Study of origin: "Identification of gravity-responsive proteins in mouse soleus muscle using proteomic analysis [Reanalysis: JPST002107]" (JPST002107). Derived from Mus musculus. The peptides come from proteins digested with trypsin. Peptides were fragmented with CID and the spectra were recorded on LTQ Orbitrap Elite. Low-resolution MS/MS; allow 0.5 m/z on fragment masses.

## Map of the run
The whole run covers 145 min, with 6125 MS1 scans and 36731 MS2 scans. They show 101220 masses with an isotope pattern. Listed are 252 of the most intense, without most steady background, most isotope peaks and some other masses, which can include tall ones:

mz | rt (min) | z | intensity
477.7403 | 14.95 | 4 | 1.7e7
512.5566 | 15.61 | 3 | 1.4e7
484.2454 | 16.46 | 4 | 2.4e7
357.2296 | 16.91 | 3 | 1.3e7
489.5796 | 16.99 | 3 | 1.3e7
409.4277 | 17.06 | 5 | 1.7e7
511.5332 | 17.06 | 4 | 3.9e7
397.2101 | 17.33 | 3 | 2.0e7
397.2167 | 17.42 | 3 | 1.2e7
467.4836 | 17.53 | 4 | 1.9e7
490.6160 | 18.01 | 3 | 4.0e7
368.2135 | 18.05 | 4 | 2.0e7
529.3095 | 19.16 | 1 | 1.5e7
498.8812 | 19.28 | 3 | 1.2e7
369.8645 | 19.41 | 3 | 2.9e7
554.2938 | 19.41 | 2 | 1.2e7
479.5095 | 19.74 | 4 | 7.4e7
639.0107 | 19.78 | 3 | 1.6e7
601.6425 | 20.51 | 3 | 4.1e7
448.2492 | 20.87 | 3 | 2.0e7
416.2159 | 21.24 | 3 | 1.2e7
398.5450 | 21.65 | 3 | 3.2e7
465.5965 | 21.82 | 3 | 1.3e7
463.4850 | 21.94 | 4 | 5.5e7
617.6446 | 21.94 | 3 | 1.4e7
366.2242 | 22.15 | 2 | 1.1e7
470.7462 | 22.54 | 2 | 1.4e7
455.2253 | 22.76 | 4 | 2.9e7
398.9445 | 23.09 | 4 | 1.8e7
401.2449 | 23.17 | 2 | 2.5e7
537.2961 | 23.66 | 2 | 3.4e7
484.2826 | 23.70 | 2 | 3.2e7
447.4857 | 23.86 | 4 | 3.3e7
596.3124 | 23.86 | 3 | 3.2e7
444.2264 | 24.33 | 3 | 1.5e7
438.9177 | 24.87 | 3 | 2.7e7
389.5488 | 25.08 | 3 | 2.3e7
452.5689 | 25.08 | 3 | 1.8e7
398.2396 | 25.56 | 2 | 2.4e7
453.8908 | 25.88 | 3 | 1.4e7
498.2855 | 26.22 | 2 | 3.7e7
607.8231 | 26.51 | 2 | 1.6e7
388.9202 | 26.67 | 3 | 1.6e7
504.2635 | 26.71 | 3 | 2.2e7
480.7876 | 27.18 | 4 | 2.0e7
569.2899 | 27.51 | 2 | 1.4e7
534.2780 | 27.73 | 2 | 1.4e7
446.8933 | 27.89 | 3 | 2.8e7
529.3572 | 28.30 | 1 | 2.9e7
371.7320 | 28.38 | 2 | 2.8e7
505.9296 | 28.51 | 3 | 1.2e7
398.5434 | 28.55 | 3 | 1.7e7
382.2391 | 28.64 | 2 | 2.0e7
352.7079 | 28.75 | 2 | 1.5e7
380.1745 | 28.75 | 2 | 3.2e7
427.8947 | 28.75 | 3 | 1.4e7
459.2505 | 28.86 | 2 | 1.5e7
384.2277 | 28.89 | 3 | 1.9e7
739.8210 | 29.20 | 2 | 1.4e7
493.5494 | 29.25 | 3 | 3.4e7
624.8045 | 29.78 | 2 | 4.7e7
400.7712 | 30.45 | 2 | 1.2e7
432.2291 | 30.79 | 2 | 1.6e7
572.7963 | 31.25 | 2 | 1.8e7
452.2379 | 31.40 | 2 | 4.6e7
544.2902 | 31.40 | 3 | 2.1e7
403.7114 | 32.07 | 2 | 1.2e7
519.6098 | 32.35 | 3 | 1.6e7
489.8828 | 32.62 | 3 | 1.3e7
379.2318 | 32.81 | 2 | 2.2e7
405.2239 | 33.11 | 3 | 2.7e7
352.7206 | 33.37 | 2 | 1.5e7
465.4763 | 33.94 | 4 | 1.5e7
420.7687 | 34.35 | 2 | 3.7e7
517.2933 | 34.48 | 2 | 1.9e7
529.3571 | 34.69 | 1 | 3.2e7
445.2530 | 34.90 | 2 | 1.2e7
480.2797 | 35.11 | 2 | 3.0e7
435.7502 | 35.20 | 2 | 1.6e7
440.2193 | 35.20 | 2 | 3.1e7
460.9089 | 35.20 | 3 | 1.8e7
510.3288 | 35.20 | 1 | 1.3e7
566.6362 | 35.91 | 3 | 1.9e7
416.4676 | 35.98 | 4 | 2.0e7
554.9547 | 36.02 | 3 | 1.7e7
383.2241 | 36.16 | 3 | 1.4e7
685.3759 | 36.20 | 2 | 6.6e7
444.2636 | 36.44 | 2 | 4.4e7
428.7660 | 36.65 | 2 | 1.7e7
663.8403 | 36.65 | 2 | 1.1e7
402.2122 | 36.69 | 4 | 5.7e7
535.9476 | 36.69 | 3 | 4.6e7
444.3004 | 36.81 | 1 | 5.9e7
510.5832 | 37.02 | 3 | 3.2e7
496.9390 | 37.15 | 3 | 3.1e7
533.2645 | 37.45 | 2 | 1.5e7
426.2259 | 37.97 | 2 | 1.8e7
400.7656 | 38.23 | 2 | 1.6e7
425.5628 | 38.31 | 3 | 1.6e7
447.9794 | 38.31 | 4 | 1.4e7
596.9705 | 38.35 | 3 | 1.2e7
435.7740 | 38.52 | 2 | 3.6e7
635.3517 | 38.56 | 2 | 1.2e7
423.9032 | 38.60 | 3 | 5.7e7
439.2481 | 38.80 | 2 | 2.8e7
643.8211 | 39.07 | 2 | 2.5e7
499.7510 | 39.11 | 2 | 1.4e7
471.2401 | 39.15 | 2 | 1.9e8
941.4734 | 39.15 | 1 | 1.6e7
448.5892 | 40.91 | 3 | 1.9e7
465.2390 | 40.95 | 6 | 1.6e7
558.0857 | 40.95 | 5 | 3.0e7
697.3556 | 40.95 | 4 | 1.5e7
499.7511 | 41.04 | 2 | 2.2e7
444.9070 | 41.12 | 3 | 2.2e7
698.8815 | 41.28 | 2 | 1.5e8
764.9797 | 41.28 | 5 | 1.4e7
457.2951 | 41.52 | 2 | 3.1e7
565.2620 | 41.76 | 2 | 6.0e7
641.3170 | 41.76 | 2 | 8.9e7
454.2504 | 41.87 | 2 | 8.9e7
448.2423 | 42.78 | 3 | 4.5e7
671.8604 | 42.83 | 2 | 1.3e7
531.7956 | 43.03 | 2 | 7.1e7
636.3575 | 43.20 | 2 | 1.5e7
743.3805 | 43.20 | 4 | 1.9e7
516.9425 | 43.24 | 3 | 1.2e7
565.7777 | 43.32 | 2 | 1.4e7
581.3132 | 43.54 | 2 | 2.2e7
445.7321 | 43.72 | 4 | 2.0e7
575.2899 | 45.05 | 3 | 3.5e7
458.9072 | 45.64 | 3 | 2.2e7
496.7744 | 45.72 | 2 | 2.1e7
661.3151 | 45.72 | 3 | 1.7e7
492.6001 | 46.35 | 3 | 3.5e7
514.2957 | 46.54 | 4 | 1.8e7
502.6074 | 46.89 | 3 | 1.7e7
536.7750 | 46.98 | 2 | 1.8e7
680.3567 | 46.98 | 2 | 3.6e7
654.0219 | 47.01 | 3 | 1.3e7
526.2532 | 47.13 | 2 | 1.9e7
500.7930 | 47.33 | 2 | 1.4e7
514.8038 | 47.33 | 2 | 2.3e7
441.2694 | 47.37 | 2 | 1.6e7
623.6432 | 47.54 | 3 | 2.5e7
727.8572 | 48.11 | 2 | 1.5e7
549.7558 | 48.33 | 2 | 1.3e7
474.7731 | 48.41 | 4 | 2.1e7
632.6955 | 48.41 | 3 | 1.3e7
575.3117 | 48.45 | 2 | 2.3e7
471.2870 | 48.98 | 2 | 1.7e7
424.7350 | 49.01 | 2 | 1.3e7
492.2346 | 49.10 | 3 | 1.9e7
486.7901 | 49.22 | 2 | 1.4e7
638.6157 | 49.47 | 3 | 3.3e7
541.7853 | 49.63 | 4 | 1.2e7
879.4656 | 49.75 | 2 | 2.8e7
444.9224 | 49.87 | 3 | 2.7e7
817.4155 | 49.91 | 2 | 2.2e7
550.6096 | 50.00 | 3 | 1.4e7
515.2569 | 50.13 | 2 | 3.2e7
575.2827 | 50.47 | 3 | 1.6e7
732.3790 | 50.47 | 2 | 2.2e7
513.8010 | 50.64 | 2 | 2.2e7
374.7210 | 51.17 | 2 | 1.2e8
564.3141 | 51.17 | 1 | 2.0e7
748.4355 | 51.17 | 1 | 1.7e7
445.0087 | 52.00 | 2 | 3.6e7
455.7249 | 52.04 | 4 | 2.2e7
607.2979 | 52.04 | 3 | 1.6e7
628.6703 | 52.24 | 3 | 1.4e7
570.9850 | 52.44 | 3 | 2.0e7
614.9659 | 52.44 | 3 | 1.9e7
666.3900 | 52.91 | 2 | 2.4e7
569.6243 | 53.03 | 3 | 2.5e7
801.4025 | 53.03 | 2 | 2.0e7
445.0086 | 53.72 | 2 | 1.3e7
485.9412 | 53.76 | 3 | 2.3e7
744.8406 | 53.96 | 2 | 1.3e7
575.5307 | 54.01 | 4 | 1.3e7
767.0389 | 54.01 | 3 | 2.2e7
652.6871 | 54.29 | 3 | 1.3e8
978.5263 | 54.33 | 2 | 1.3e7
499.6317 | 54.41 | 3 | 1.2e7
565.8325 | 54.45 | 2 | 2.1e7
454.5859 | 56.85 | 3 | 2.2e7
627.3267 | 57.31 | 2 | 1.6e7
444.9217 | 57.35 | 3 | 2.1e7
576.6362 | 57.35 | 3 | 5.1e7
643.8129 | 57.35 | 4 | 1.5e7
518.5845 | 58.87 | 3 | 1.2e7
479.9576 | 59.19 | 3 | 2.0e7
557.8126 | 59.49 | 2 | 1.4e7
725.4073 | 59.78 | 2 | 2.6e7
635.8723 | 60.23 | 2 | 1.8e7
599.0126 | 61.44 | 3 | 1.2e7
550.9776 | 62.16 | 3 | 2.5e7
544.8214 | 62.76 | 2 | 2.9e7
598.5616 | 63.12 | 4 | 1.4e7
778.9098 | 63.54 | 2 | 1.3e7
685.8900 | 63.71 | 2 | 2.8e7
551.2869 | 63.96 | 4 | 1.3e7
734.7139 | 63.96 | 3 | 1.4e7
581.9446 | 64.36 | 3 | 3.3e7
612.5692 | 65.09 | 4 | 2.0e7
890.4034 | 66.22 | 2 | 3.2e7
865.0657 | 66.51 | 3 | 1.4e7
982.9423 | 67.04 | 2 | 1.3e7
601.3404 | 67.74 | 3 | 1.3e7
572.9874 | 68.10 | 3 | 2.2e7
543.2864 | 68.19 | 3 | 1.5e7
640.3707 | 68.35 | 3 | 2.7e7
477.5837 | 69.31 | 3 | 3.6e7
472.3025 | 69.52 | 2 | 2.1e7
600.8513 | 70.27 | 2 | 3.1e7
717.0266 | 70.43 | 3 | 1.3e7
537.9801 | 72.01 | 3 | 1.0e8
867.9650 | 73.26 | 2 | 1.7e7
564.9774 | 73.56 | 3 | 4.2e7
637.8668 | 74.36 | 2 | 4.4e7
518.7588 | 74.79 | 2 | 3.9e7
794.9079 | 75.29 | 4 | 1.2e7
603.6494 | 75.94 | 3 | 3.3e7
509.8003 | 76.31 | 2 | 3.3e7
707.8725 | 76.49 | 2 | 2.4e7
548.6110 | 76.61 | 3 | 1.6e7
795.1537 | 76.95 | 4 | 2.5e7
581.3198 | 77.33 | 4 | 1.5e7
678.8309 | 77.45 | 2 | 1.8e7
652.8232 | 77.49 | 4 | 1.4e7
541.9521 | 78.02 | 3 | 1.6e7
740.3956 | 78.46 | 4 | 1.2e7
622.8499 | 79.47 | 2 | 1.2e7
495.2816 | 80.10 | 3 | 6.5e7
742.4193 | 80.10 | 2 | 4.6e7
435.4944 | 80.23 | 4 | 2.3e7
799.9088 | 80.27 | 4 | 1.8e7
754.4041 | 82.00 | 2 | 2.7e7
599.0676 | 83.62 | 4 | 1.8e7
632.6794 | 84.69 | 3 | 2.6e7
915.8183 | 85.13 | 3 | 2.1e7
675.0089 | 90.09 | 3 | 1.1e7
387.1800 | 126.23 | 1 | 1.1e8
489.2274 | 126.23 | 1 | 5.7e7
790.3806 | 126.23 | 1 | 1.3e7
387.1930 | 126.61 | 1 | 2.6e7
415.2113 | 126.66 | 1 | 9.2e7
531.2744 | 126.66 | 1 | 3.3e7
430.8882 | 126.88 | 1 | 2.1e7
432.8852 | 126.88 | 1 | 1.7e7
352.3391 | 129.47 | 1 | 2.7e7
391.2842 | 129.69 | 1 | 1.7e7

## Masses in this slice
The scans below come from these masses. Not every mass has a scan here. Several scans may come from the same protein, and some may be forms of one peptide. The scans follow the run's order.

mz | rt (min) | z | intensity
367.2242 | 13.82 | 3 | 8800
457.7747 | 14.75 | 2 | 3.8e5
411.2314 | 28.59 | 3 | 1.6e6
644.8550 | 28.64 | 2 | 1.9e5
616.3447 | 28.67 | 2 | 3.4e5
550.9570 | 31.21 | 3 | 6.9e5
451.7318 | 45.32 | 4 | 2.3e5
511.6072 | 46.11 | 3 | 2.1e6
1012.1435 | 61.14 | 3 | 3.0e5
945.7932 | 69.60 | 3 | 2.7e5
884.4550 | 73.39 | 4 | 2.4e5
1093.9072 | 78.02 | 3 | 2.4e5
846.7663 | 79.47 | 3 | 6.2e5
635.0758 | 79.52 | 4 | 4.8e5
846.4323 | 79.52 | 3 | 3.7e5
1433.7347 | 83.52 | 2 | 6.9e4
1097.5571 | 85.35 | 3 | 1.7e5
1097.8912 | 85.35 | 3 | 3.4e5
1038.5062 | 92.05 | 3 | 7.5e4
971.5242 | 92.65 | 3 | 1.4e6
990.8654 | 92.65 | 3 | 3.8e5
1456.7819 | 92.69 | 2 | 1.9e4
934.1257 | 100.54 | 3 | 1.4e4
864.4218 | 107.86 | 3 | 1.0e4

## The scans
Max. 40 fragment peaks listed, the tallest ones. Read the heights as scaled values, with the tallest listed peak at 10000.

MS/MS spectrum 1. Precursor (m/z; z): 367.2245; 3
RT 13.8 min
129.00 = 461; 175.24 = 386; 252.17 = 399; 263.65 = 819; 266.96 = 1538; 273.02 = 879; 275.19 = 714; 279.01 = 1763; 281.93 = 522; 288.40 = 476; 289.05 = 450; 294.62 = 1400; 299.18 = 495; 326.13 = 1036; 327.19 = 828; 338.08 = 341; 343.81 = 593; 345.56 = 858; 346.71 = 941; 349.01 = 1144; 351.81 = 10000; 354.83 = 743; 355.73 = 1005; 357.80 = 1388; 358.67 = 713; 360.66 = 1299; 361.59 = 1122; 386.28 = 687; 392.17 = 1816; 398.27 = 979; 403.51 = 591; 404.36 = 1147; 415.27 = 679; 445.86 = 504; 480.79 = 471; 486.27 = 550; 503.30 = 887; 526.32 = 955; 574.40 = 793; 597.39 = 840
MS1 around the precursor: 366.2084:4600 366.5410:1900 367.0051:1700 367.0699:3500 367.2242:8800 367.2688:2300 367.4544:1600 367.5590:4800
Suggested sequence: [Carbamidomethyl]-RIAQAVEKK - leaning
Peak identities: 275.19 = y2 | 503.30 = y4 | 252.17 = y4++ | 574.40 = y5 | 351.81 = y6++ | 398.27 = b3 | 526.32 = b4 | 263.65 = b4++ | 597.39 = b5 | 349.01 = b6++ | 386.28 = y3-H2O | 486.27 = y4-NH3 | 404.36 = y3 or b7-H2O++

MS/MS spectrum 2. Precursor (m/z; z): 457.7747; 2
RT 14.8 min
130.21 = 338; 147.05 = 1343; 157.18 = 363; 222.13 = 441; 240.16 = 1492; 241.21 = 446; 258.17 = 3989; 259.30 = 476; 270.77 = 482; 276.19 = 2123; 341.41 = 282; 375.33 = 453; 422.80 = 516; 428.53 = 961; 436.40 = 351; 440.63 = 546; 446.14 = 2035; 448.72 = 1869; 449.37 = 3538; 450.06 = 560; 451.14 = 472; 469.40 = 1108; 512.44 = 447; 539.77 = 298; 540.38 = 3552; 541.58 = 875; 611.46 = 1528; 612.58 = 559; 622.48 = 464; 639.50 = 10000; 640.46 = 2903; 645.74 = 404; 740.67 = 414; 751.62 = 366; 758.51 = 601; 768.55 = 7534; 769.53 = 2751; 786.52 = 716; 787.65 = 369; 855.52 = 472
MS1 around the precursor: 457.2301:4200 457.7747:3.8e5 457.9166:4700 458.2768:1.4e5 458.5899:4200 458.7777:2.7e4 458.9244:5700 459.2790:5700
Suggested sequence: RIAQAVEK - confident
Peak identities: 147.05 = y1 | 276.19 = y2 | 375.33 = y3 | 446.14 = y4 | 758.51 = y7 | 341.41 = b3 | 469.40 = b4 | 540.38 = b5 | 639.50 = b6 | 768.55 = b7 | 130.21 = y1-NH3 | 258.17 = y2-H2O | 622.48 = b6-NH3 | 512.44 = a5 | 611.46 = a6 | 448.72 = parent-H2O++ | 541.58 = b5 isotope | 640.46 = b6 isotope | 769.53 = b7 isotope

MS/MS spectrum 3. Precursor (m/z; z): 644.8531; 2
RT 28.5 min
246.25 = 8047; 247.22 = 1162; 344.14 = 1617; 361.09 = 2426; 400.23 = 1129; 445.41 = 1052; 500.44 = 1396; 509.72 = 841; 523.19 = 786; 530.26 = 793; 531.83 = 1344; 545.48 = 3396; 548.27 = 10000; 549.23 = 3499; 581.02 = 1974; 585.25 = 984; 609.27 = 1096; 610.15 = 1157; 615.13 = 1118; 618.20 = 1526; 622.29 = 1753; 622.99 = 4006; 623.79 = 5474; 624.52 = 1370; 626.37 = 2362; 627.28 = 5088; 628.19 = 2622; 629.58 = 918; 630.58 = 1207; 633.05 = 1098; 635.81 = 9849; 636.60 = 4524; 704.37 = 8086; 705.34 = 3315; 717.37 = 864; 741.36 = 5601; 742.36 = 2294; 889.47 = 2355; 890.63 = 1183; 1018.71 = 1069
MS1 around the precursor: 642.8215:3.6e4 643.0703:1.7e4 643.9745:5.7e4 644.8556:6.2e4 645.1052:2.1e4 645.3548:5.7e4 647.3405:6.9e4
Suggested sequence: AGAAEK[Carbamidomethyl]GVPLYR - leaning
Peak identities: 548.27 = y4 | 704.37 = y6 | 889.47 = y7 | 445.41 = y7++ | 1018.71 = y8 | 509.72 = y8++ | 545.48 = y9++ | 581.02 = y10++ | 609.27 = y11++ | 400.23 = b5 | 585.25 = b6 | 741.36 = b8 | 530.26 = y4-H2O | 635.81 = parent-H2O++ | 549.23 = y4 isotope | 705.34 = y6 isotope | 742.36 = b8 isotope | 890.63 = y7 isotope

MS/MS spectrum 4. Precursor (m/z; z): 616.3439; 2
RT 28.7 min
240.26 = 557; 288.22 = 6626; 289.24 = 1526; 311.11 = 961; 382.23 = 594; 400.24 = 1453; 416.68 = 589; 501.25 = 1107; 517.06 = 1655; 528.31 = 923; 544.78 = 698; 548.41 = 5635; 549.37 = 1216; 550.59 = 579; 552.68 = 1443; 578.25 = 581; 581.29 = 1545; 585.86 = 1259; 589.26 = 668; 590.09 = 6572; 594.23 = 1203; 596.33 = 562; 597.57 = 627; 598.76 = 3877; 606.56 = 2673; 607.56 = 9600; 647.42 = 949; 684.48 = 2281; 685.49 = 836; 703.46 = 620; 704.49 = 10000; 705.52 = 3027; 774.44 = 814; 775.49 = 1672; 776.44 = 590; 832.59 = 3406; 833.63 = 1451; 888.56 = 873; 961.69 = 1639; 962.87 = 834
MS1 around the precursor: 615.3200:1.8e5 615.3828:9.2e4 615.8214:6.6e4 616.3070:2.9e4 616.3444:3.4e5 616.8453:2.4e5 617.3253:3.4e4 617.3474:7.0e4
Suggested sequence: AGAAEKGVPLYR - confident
Peak identities: 548.41 = y4 | 647.42 = y5 | 704.49 = y6 | 832.59 = y7 | 961.69 = y8 | 517.06 = y9++ | 552.68 = y10++ | 400.24 = b5 | 528.31 = b6 | 684.48 = b8 | 382.23 = b5-H2O | 607.56 = parent-H2O++ | 549.37 = y4 isotope | 685.49 = b8 isotope | 705.52 = y6 isotope | 833.63 = y7 isotope | 962.87 = y8 isotope

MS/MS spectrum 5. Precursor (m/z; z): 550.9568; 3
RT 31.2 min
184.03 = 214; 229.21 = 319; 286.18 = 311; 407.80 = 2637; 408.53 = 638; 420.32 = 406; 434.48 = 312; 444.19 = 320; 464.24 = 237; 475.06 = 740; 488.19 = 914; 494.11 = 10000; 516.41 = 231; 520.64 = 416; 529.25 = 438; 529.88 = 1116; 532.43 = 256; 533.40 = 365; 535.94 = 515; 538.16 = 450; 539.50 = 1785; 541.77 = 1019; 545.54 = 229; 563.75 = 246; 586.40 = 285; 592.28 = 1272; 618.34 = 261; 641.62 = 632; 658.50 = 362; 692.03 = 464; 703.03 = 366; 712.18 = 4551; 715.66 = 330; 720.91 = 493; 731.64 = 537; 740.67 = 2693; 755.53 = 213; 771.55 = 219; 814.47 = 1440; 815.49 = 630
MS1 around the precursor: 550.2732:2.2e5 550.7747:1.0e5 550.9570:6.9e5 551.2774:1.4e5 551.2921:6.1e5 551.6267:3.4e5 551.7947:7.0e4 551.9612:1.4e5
Suggested sequence: GNPTVEVDLH[Carbamidomethyl]TAKGR - doubtful; else GNPTVEVDLHTAK[Carbamidomethyl]GR - doubtful
The doubt is over which residue is modified.
Peak identities, taking the likeliest candidate: 532.43 = y5 | 420.32 = y7++ | 592.28 = y10++ | 641.62 = y11++ | 692.03 = y12++ | 740.67 = y13++ | 494.11 = y13+++ | 488.19 = y13-H2O+++

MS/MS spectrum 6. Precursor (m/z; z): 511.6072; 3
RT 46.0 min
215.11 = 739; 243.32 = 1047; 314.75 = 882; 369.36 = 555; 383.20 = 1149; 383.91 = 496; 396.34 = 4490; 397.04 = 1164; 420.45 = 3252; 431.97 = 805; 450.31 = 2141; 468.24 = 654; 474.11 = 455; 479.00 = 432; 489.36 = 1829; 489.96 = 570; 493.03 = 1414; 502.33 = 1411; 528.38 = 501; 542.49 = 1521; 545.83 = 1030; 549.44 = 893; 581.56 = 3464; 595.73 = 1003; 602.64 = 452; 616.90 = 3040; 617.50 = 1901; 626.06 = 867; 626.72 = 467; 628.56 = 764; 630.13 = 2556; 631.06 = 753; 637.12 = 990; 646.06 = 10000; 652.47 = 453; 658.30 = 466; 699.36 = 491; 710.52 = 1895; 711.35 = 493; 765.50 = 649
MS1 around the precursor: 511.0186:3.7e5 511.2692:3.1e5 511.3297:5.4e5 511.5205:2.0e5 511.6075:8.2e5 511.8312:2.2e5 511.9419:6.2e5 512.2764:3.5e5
Suggested sequence: IEEALGDK[Carbamidomethyl]AVFAGR - tentative; else IEEALGD[Carbamidomethyl]KAVFAGR - doubtful
The doubt is over which residue is modified.
Peak identities, taking the likeliest candidate: 450.31 = y4 | 549.44 = y5 | 489.36 = y9++ | 545.83 = y10++ | 581.56 = y11++ | 646.06 = y12++ | 474.11 = y13+++ | 243.32 = b2 | 493.03 = b9++ | 542.49 = b10++ | 637.12 = y12-H2O++ | 528.38 = a5 | 710.52 = y13++ or b7-H2O

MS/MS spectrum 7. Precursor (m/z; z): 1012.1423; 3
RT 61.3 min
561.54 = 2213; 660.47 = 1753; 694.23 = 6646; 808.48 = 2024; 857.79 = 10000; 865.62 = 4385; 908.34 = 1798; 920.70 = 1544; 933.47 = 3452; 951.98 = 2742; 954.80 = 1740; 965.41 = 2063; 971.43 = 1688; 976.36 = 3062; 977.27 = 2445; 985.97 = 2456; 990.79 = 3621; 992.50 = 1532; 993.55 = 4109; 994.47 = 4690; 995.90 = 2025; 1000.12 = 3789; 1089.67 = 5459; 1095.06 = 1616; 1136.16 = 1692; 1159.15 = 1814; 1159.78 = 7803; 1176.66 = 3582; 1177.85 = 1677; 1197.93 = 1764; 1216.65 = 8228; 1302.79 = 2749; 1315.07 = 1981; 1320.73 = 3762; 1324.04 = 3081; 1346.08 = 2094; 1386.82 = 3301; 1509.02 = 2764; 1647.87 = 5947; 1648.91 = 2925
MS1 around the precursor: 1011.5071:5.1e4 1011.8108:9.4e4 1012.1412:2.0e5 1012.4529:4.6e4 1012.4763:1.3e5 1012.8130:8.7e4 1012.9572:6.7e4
Suggested sequence: SNSVDTGPSSSLSTPTEPLSPTSSLGEERN isolated at M+1 - fairly confident
Peak identities: 992.50 = y9 | 1089.67 = y10 | 1176.66 = y11 | 1386.82 = y13 | 694.23 = y13++ | 857.79 = y16++ | 908.34 = y17++ | 1095.06 = y21++ | 1324.04 = y26++ | 1320.73 = b14 | 1647.87 = b17 | 1159.15 = b24++ | 1302.79 = b14-H2O | 920.70 = b19-H2O++ | 1177.85 = y11 isotope | 1648.91 = b17 isotope

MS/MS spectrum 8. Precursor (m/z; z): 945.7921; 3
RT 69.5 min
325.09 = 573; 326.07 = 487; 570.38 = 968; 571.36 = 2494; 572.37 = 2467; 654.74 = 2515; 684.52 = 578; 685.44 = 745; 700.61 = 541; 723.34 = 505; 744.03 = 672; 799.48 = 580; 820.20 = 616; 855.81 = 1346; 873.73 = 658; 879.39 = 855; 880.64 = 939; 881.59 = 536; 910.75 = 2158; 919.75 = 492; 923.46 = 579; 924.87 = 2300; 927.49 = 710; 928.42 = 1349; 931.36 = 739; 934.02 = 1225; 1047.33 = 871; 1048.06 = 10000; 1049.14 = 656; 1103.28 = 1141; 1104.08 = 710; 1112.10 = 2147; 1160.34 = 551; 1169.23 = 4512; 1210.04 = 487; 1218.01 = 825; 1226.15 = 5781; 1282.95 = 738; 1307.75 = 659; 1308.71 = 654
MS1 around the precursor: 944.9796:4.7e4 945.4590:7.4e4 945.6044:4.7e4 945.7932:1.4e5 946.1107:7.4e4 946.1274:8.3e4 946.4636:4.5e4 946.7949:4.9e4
Suggested sequence: EAALNNQPMQVMAEPSN[Deamidated]EPAPALFHK - tentative; else EAALNNQPMQ[Deamidated]VMAEPSNEPAPALFHK - doubtful
The doubt is over which residue is modified.
Peak identities, taking the likeliest candidate: 880.64 = y8 | 654.74 = y12++ | 934.02 = y17++ | 1048.06 = y19++ | 1112.10 = y20++ | 1169.23 = y21++ | 1226.15 = y22++ | 1282.95 = y23++ | 855.81 = y23+++ | 879.39 = y24+++ | 924.87 = y17-H2O++ | 1103.28 = y20-H2O++ | 723.34 = b7-H2O | 881.59 = y8 isotope

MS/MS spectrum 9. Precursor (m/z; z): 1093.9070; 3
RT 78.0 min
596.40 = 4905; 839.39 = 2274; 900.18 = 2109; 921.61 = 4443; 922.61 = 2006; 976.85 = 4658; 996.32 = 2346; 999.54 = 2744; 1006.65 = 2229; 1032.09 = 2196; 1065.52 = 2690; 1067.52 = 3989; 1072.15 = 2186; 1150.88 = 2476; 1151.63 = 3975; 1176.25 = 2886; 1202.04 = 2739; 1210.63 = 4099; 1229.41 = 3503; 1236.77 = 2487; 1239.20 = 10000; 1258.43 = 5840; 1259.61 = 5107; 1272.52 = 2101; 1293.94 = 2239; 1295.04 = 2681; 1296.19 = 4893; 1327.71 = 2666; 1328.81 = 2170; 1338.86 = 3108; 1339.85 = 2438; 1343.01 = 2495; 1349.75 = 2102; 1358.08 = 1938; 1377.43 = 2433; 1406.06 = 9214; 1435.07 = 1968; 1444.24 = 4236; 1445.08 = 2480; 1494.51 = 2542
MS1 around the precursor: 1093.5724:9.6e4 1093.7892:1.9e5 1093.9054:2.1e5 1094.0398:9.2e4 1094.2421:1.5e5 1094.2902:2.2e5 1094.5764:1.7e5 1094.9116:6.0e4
Suggested sequence: no reliable match

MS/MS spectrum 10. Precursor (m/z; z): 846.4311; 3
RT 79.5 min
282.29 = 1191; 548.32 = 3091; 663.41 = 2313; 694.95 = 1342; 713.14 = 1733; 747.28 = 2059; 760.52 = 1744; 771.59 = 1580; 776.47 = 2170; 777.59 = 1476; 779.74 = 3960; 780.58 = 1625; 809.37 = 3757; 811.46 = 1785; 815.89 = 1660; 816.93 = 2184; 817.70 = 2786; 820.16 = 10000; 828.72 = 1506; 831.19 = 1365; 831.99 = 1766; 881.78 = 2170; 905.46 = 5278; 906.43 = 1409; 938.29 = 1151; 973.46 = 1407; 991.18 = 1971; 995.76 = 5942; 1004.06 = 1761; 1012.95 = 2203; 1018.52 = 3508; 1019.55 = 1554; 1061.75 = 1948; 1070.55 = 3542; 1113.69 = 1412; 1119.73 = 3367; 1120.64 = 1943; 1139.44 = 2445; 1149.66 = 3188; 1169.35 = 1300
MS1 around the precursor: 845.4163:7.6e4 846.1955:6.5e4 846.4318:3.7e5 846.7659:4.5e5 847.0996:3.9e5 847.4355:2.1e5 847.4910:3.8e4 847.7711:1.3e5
Suggested sequence: LSVVDQEKVDKFMIELDGTENK - confident
Peak identities: 548.32 = y5 | 663.41 = y6 | 776.47 = y7 | 905.46 = y8 | 1018.52 = y9 | 1149.66 = y10 | 713.14 = y12++ | 820.16 = y14++ | 1012.95 = y17++ | 1119.73 = y19++ | 1169.35 = y20++ | 779.74 = y20+++ | 771.59 = b7 | 1113.69 = b10 | 694.95 = b12++ | 760.52 = b13++ | 816.93 = b14++ | 881.78 = b15++ | 938.29 = b16++ | 995.76 = b17++ | 1139.44 = b20++ | 282.29 = b3-H2O | 906.43 = y8 isotope | 1019.55 = y9 isotope

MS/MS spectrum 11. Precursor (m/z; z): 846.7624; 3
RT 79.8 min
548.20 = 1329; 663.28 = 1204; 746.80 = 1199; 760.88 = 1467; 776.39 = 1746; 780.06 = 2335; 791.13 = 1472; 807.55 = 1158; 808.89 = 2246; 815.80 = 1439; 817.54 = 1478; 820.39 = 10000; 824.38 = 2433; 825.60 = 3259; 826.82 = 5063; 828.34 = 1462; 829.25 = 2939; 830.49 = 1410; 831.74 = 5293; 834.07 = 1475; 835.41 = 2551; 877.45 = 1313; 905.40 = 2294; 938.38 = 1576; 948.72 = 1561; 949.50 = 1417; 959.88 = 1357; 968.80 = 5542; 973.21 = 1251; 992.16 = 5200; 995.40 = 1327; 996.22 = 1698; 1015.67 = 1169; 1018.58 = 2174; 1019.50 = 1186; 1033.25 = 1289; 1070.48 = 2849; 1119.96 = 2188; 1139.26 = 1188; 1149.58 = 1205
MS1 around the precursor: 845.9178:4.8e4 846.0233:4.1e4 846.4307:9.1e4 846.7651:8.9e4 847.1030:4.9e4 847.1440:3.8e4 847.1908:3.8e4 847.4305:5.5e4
Relative to scan 10, this peptide measures about 0.99 Da heavier. Recurring here: scan 10's y5, y6, y7, y8, y9, y10, y14++ and y19++.
Suggested sequence: LSVVDQ[Deamidated]EKVDKFMIELDGTENK - leaning
Peak identities: 548.20 = y5 | 663.28 = y6 | 776.39 = y7 | 905.40 = y8 | 1018.58 = y9 | 1149.58 = y10 | 820.39 = y14++ | 948.72 = y16++ | 1070.48 = y18++ | 1119.96 = y19++ | 760.88 = b13++ | 817.54 = b14++ | 938.38 = b16++ | 996.22 = b17++ | 1015.67 = b18-H2O++ | 1019.50 = y9 isotope

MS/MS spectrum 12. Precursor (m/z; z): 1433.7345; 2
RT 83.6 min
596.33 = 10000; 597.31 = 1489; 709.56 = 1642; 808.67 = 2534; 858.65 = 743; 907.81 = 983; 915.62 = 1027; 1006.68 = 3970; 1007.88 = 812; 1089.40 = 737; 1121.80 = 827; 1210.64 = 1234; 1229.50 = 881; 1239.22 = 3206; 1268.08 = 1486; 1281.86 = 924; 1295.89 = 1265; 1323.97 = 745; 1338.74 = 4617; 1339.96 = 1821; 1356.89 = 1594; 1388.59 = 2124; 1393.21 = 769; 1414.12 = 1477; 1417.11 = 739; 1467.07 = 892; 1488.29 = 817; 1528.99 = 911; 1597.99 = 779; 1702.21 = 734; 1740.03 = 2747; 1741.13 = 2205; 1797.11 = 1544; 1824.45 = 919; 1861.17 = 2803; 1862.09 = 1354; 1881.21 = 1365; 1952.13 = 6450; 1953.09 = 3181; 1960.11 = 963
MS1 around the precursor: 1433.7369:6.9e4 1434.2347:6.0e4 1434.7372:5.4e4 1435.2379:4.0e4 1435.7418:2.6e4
Suggested sequence: GYLGPE[Carbamidomethyl]QLPDC[Carbamidomethyl]LKGC[Carbamidomethyl]DVVVIPAGVPR - doubtful; else [Carbamidomethyl]-GYLGPEQLPDC[Carbamidomethyl]LKGC[Carbamidomethyl]DVVVIPAGVPR - doubtful
The doubt is over which residue is modified.
Peak identities, taking the likeliest candidate: 596.33 = y6 | 709.56 = y7 | 808.67 = y8 | 907.81 = y9 | 1006.68 = y10 | 1121.80 = y11 | 1281.86 = y12 | 1338.74 = y13 | 1467.07 = y14 | 1740.03 = y16 | 1952.13 = y18 | 1323.97 = y24++ | 915.62 = b8 | 1528.99 = b13 | 1861.17 = b16 | 1960.11 = b17 | 597.31 = y6 isotope | 1007.88 = y10 isotope | 1741.13 = y16 isotope | 1862.09 = b16 isotope | 1953.09 = y18 isotope

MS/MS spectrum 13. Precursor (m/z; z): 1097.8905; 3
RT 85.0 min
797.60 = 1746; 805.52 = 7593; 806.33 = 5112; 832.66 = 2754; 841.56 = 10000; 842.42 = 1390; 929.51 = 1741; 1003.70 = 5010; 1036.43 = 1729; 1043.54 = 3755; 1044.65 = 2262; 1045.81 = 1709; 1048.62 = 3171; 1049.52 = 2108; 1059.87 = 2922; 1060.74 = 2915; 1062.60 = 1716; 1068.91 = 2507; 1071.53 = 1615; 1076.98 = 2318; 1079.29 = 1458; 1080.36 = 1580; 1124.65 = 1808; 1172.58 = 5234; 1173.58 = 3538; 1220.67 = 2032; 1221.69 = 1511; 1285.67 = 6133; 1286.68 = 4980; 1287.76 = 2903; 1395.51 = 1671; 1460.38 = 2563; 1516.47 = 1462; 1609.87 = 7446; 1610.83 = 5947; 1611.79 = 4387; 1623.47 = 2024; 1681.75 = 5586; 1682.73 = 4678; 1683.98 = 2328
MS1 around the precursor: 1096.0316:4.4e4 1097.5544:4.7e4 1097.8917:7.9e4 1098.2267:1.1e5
Suggested sequence: AKYGKDATNVGDEGGFAPNILENNEALELLK isolated at M+1 - leaning; else AKYGKDATN[Deamidated]VGDEGGFAPNILENNEALELLK - doubtful
Peak identities, taking the likeliest candidate: 929.51 = y8 | 1043.54 = y9 | 1172.58 = y10 | 1285.67 = y11 | 1609.87 = y14 | 1036.43 = y19++ | 1048.62 = b10 | 1220.67 = b12 | 1681.75 = b17 | 841.56 = b17++ | 1003.70 = b20++ | 1059.87 = b21++ | 1124.65 = b22++ | 1395.51 = b27++ | 1516.47 = b29++ | 805.52 = y14++ or b16++ | 1044.65 = y9 isotope | 1049.52 = b10 isotope | 1173.58 = y10 isotope | 1221.69 = b12 isotope | 1286.68 = y11 isotope | 1610.83 = y14 isotope | 1682.73 = b17 isotope

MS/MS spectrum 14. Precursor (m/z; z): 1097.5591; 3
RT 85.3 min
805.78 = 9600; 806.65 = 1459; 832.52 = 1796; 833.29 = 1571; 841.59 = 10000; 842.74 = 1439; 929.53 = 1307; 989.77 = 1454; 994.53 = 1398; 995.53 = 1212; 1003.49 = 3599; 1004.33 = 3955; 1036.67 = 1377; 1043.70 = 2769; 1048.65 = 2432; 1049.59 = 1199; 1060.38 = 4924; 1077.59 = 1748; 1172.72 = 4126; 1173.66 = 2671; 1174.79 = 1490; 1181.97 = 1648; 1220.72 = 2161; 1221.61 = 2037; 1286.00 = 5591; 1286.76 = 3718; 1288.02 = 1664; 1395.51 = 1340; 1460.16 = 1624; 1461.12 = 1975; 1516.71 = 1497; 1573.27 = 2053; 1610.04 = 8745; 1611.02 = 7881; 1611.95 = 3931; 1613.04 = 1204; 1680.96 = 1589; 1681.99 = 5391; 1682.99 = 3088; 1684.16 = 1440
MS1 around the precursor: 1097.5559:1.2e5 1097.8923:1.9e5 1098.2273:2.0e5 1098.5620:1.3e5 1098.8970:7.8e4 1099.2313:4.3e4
Suggested sequence: AKYGKDATNVGDEGGFAPNILENNEALELLK - fairly confident
Peak identities: 929.53 = y8 | 1043.70 = y9 | 1172.72 = y10 | 1286.00 = y11 | 1610.04 = y14 | 1680.96 = y15 | 1048.65 = b10 | 1220.72 = b12 | 1681.99 = b17 | 1003.49 = b20++ | 1060.38 = b21++ | 1181.97 = b23++ | 1395.51 = b27++ | 1460.16 = b28++ | 1516.71 = b29++ | 1573.27 = b30++ | 994.53 = b20-H2O++ | 805.78 = y14++ or b16++ | 1049.59 = b10 isotope | 1173.66 = y10 isotope | 1221.61 = b12 isotope | 1611.02 = y14 isotope | 1682.99 = b17 isotope

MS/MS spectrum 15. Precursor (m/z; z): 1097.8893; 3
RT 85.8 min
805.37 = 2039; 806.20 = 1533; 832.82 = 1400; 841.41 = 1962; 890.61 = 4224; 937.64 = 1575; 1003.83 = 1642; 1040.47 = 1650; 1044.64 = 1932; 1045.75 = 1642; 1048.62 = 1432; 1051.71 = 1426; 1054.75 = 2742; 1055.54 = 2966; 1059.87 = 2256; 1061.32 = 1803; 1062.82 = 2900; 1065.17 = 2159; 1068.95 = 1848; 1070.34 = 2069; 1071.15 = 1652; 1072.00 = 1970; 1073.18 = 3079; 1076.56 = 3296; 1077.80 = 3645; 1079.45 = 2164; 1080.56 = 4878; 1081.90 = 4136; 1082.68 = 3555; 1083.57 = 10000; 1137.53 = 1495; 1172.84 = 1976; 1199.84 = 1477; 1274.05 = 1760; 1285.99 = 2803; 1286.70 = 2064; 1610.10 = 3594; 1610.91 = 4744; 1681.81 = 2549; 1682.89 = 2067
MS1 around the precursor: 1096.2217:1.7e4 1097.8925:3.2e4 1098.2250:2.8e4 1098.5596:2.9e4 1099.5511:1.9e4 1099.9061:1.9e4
Suggested sequence: AKYGKDATNVGDEGGFAPNILENNEALELLK isolated at M+1 - tentative; else AKYGKDATNVGDEGGFAPNILENN[Deamidated]EALELLK - doubtful; else AKYGKDATNVGDEGGFAPNILEN[Deamidated]NEALELLK - doubtful
Peak identities, taking the likeliest candidate: 1172.84 = y10 | 1285.99 = y11 | 1610.10 = y14 | 1048.62 = b10 | 1610.91 = b16 | 1003.83 = b20++ | 1077.80 = a11 | 832.82 = b17-H2O++ or y15-NH3++ | 841.41 = y15++ or b17++

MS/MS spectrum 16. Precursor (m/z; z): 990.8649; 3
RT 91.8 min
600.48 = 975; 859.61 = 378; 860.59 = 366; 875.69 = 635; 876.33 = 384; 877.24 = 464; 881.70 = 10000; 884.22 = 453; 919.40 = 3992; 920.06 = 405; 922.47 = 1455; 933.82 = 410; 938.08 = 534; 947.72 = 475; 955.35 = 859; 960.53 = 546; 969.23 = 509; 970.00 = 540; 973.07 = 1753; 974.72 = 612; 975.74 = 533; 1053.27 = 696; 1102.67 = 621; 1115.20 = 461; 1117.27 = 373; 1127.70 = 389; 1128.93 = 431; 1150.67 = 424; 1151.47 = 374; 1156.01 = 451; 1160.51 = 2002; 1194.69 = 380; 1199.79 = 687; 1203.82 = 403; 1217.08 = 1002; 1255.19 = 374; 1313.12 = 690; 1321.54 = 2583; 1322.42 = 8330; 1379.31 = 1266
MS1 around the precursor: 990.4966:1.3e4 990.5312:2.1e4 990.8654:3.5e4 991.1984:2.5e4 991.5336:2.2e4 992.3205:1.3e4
Suggested sequence: TIIPLISQC[Carbamidomethyl]TPK[Carboxymethyl]VDFPQDQLATLTGR - doubtful
Peak identities: 859.61 = y8 | 974.72 = y9 | 1102.67 = y10 | 1199.79 = y11 | 922.47 = y16++ | 973.07 = y17++ | 1053.27 = y18++ | 1117.27 = y19++ | 1160.51 = y20++ | 1217.08 = y21++ | 1322.42 = y23++ | 1127.70 = b10 | 600.48 = y6-H2O or y11++

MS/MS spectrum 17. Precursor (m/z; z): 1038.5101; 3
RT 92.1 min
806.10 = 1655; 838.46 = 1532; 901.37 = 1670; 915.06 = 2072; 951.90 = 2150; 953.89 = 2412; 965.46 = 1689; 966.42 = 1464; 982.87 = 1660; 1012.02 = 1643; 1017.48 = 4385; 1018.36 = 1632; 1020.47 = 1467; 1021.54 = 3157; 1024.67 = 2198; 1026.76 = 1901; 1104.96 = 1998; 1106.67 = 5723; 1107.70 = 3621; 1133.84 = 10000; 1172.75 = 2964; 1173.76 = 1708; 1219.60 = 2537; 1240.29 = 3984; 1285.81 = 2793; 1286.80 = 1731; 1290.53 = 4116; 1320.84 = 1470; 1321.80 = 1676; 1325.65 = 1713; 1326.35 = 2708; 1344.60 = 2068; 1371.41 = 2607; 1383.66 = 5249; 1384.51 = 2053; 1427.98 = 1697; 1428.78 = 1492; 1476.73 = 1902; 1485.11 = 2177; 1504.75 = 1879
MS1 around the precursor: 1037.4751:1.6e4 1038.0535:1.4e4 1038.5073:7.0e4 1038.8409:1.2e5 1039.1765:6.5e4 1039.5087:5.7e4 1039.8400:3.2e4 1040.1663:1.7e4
Suggested sequence: unidentified

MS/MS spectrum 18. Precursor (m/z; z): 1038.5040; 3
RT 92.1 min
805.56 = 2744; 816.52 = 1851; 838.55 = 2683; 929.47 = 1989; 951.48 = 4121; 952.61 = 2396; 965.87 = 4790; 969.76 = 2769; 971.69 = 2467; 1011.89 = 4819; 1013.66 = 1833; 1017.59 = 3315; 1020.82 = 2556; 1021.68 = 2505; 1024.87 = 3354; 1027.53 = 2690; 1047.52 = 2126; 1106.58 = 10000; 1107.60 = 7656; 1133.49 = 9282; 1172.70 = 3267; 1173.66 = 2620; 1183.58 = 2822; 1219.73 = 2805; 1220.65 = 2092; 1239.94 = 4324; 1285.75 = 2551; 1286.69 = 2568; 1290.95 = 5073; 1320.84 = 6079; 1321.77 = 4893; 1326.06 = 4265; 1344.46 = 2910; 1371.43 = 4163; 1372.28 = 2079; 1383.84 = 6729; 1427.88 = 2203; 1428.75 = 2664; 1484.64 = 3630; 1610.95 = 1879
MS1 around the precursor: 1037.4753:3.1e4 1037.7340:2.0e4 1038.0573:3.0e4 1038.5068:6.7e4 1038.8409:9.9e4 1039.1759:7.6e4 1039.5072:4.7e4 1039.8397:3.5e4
Suggested sequence: YGKDATNVGDEGGFAPNILENNEALELLK, carrying a sodium ion in place of a proton (+21.982 Da) at an undetermined site - tentative
Peak identities: 929.47 = y8 | 1172.70 = y10 | 1285.75 = y11 | 805.56 = y14++ | 1047.52 = y19++ | 1133.49 = y21++ | 1239.94 = y23++ | 1326.06 = y25++ | 1286.69 = b13 | 1371.43 = b26++ | 1427.88 = b27++ | 1484.64 = b28++ | 971.69 = y18++ or b19++ | 1173.66 = y10 isotope

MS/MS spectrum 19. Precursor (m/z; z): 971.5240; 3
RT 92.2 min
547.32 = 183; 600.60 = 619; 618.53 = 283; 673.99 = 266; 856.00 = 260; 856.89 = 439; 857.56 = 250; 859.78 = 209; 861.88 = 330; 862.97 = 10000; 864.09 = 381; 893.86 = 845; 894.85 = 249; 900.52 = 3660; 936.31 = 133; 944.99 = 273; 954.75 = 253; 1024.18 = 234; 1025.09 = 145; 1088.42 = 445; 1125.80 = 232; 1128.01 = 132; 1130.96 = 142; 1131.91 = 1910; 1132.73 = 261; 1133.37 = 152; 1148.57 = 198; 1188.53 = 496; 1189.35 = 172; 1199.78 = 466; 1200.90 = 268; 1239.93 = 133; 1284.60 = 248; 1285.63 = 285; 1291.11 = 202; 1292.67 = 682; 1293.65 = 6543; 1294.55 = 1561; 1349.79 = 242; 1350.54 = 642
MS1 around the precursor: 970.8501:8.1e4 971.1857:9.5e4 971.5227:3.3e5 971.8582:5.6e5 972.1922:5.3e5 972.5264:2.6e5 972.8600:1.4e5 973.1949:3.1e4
Suggested sequence: TIIPLISQC[Carbamidomethyl]TPKVDFPQDQLATLTGR - confident
Peak identities: 547.32 = y5 | 618.53 = y6 | 1199.78 = y11 | 673.99 = y12++ | 893.86 = y16++ | 1024.18 = y18++ | 1131.91 = y20++ | 1293.65 = y23++ | 1349.79 = y24++ | 900.52 = y24+++ | 857.56 = b15++ | 1200.90 = y11 isotope

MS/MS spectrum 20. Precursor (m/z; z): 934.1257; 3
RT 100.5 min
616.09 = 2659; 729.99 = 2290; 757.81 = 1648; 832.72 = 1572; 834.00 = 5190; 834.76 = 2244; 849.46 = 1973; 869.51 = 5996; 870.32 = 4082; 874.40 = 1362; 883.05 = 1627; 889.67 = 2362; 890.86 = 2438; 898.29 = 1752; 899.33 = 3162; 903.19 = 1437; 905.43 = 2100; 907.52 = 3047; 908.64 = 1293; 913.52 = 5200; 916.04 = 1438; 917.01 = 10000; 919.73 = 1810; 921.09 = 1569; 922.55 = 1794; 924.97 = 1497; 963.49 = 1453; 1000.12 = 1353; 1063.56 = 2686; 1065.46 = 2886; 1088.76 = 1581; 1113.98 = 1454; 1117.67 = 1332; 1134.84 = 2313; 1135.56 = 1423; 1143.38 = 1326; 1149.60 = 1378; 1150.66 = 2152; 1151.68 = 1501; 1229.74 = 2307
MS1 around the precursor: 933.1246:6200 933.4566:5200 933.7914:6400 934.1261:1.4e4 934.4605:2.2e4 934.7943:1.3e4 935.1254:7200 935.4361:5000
Suggested sequence: DATNVGDEGGFAPNILENNE[Carbamidomethyl]ALELLK - doubtful; else DATNVGDEGGFAPNILENNEALE[Carbamidomethyl]LLK - doubtful; else DATNVGDEGGFAPNILE[Carbamidomethyl]NNEALELLK - doubtful
The doubt is over which residue is modified.
Peak identities, taking the likeliest candidate: 1229.74 = y10 | 834.00 = y14++ | 869.51 = y15++ | 1000.12 = y18++ | 1063.56 = b11 | 729.99 = b15++ | 899.33 = b18-H2O++ or b10-NH3

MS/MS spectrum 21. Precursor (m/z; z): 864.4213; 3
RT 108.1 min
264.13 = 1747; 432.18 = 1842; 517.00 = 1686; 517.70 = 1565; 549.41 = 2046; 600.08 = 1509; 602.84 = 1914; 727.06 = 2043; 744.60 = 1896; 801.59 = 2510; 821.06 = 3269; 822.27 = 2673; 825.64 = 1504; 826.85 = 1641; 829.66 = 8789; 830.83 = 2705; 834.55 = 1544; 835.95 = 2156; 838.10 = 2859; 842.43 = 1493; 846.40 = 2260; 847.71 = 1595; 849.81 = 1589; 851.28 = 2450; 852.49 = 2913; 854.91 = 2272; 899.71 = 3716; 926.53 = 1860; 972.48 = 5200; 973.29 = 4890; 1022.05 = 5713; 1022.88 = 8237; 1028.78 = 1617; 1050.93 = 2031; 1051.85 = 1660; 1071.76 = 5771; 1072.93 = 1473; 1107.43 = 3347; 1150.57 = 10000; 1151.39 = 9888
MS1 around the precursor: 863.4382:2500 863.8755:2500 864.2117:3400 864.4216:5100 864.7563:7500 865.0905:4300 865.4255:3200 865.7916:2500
Suggested sequence: [Carbamidomethyl]-AYSAVVFDSLINFVC[Carbamidomethyl]HTC[Carbamidomethyl]FKR - doubtful
Peak identities: 1107.43 = y8 | 972.48 = y15++ | 1022.05 = y16++ | 1150.57 = y19++ | 549.41 = b5 | 264.13 = a2 | 432.18 = b4-H2O or y3-H2O | 1071.76 = y17++ or b18++

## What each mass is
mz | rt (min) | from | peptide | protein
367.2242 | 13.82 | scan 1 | [Carbamidomethyl]-RIAQAVEKK (uncertain) | Eno3, if the peptide is right
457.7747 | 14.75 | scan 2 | RIAQAVEK | Eno3
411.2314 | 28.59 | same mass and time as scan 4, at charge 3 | AGAAEKGVPLYR | Eno3
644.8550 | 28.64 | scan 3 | AGAAEK[Carbamidomethyl]GVPLYR (uncertain) | Eno3, if the peptide is right
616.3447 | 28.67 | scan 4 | AGAAEKGVPLYR | Eno3
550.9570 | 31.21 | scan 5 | GNPTVEVDLH[Carbamidomethyl]TAKGR (only a guess) | Eno3, if the peptide is right
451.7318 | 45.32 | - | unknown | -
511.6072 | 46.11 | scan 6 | IEEALGDK[Carbamidomethyl]AVFAGR (uncertain) | Eno3, if the peptide is right
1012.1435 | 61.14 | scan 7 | SNSVDTGPSSSLSTPTEPLSPTSSLGEERN isolated at M+1 | Gys1
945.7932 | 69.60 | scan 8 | EAALNNQPMQVMAEPSN[Deamidated]EPAPALFHK (uncertain) | Smyd1, if the peptide is right
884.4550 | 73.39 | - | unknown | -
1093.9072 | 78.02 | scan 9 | unknown | -
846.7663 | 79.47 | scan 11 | LSVVDQ[Deamidated]EKVDKFMIELDGTENK (uncertain) | Eno3, if the peptide is right
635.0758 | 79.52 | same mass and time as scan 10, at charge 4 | LSVVDQEKVDKFMIELDGTENK | Eno3
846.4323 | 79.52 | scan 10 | LSVVDQEKVDKFMIELDGTENK | Eno3
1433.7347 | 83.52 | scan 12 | GYLGPE[Carbamidomethyl]QLPDC[Carbamidomethyl]LKGC[Carbamidomethyl]DVVVIPAGVPR (only a guess) | Mdh2, if the peptide is right
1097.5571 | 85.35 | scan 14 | AKYGKDATNVGDEGGFAPNILENNEALELLK | Eno3
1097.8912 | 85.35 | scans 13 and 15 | AKYGKDATNVGDEGGFAPNILENNEALELLK isolated at M+1 (modification uncertain) | Eno3
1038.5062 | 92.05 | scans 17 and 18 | YGKDATNVGDEGGFAPNILENNEALELLK with a sodium ion in place of a proton (+21.982 Da); the site is not settled (only a guess) | Eno3, if the peptide is right
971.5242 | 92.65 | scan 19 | TIIPLISQC[Carbamidomethyl]TPKVDFPQDQLATLTGR | Mdh2
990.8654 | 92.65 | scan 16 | TIIPLISQC[Carbamidomethyl]TPK[Carboxymethyl]VDFPQDQLATLTGR (only a guess) | Mdh2, if the peptide is right
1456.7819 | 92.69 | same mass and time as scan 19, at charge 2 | TIIPLISQC[Carbamidomethyl]TPKVDFPQDQLATLTGR | Mdh2
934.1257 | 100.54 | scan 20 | DATNVGDEGGFAPNILENNE[Carbamidomethyl]ALELLK (only a guess) | Eno3, if the peptide is right
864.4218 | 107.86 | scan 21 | [Carbamidomethyl]-AYSAVVFDSLINFVC[Carbamidomethyl]HTC[Carbamidomethyl]FKR (only a guess) | Smyd1, if the peptide is right

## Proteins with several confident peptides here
- Scans 2, 4, 10, 13 and 14: 4 peptides of Beta-enolase (Eno3, P21550). These scans cover residues 82-103, 121-132, 198-228 and 327-334 of its 434 residues. Scans 1, 3, 5, 6, 11, 15, 18 and 20 may belong here too.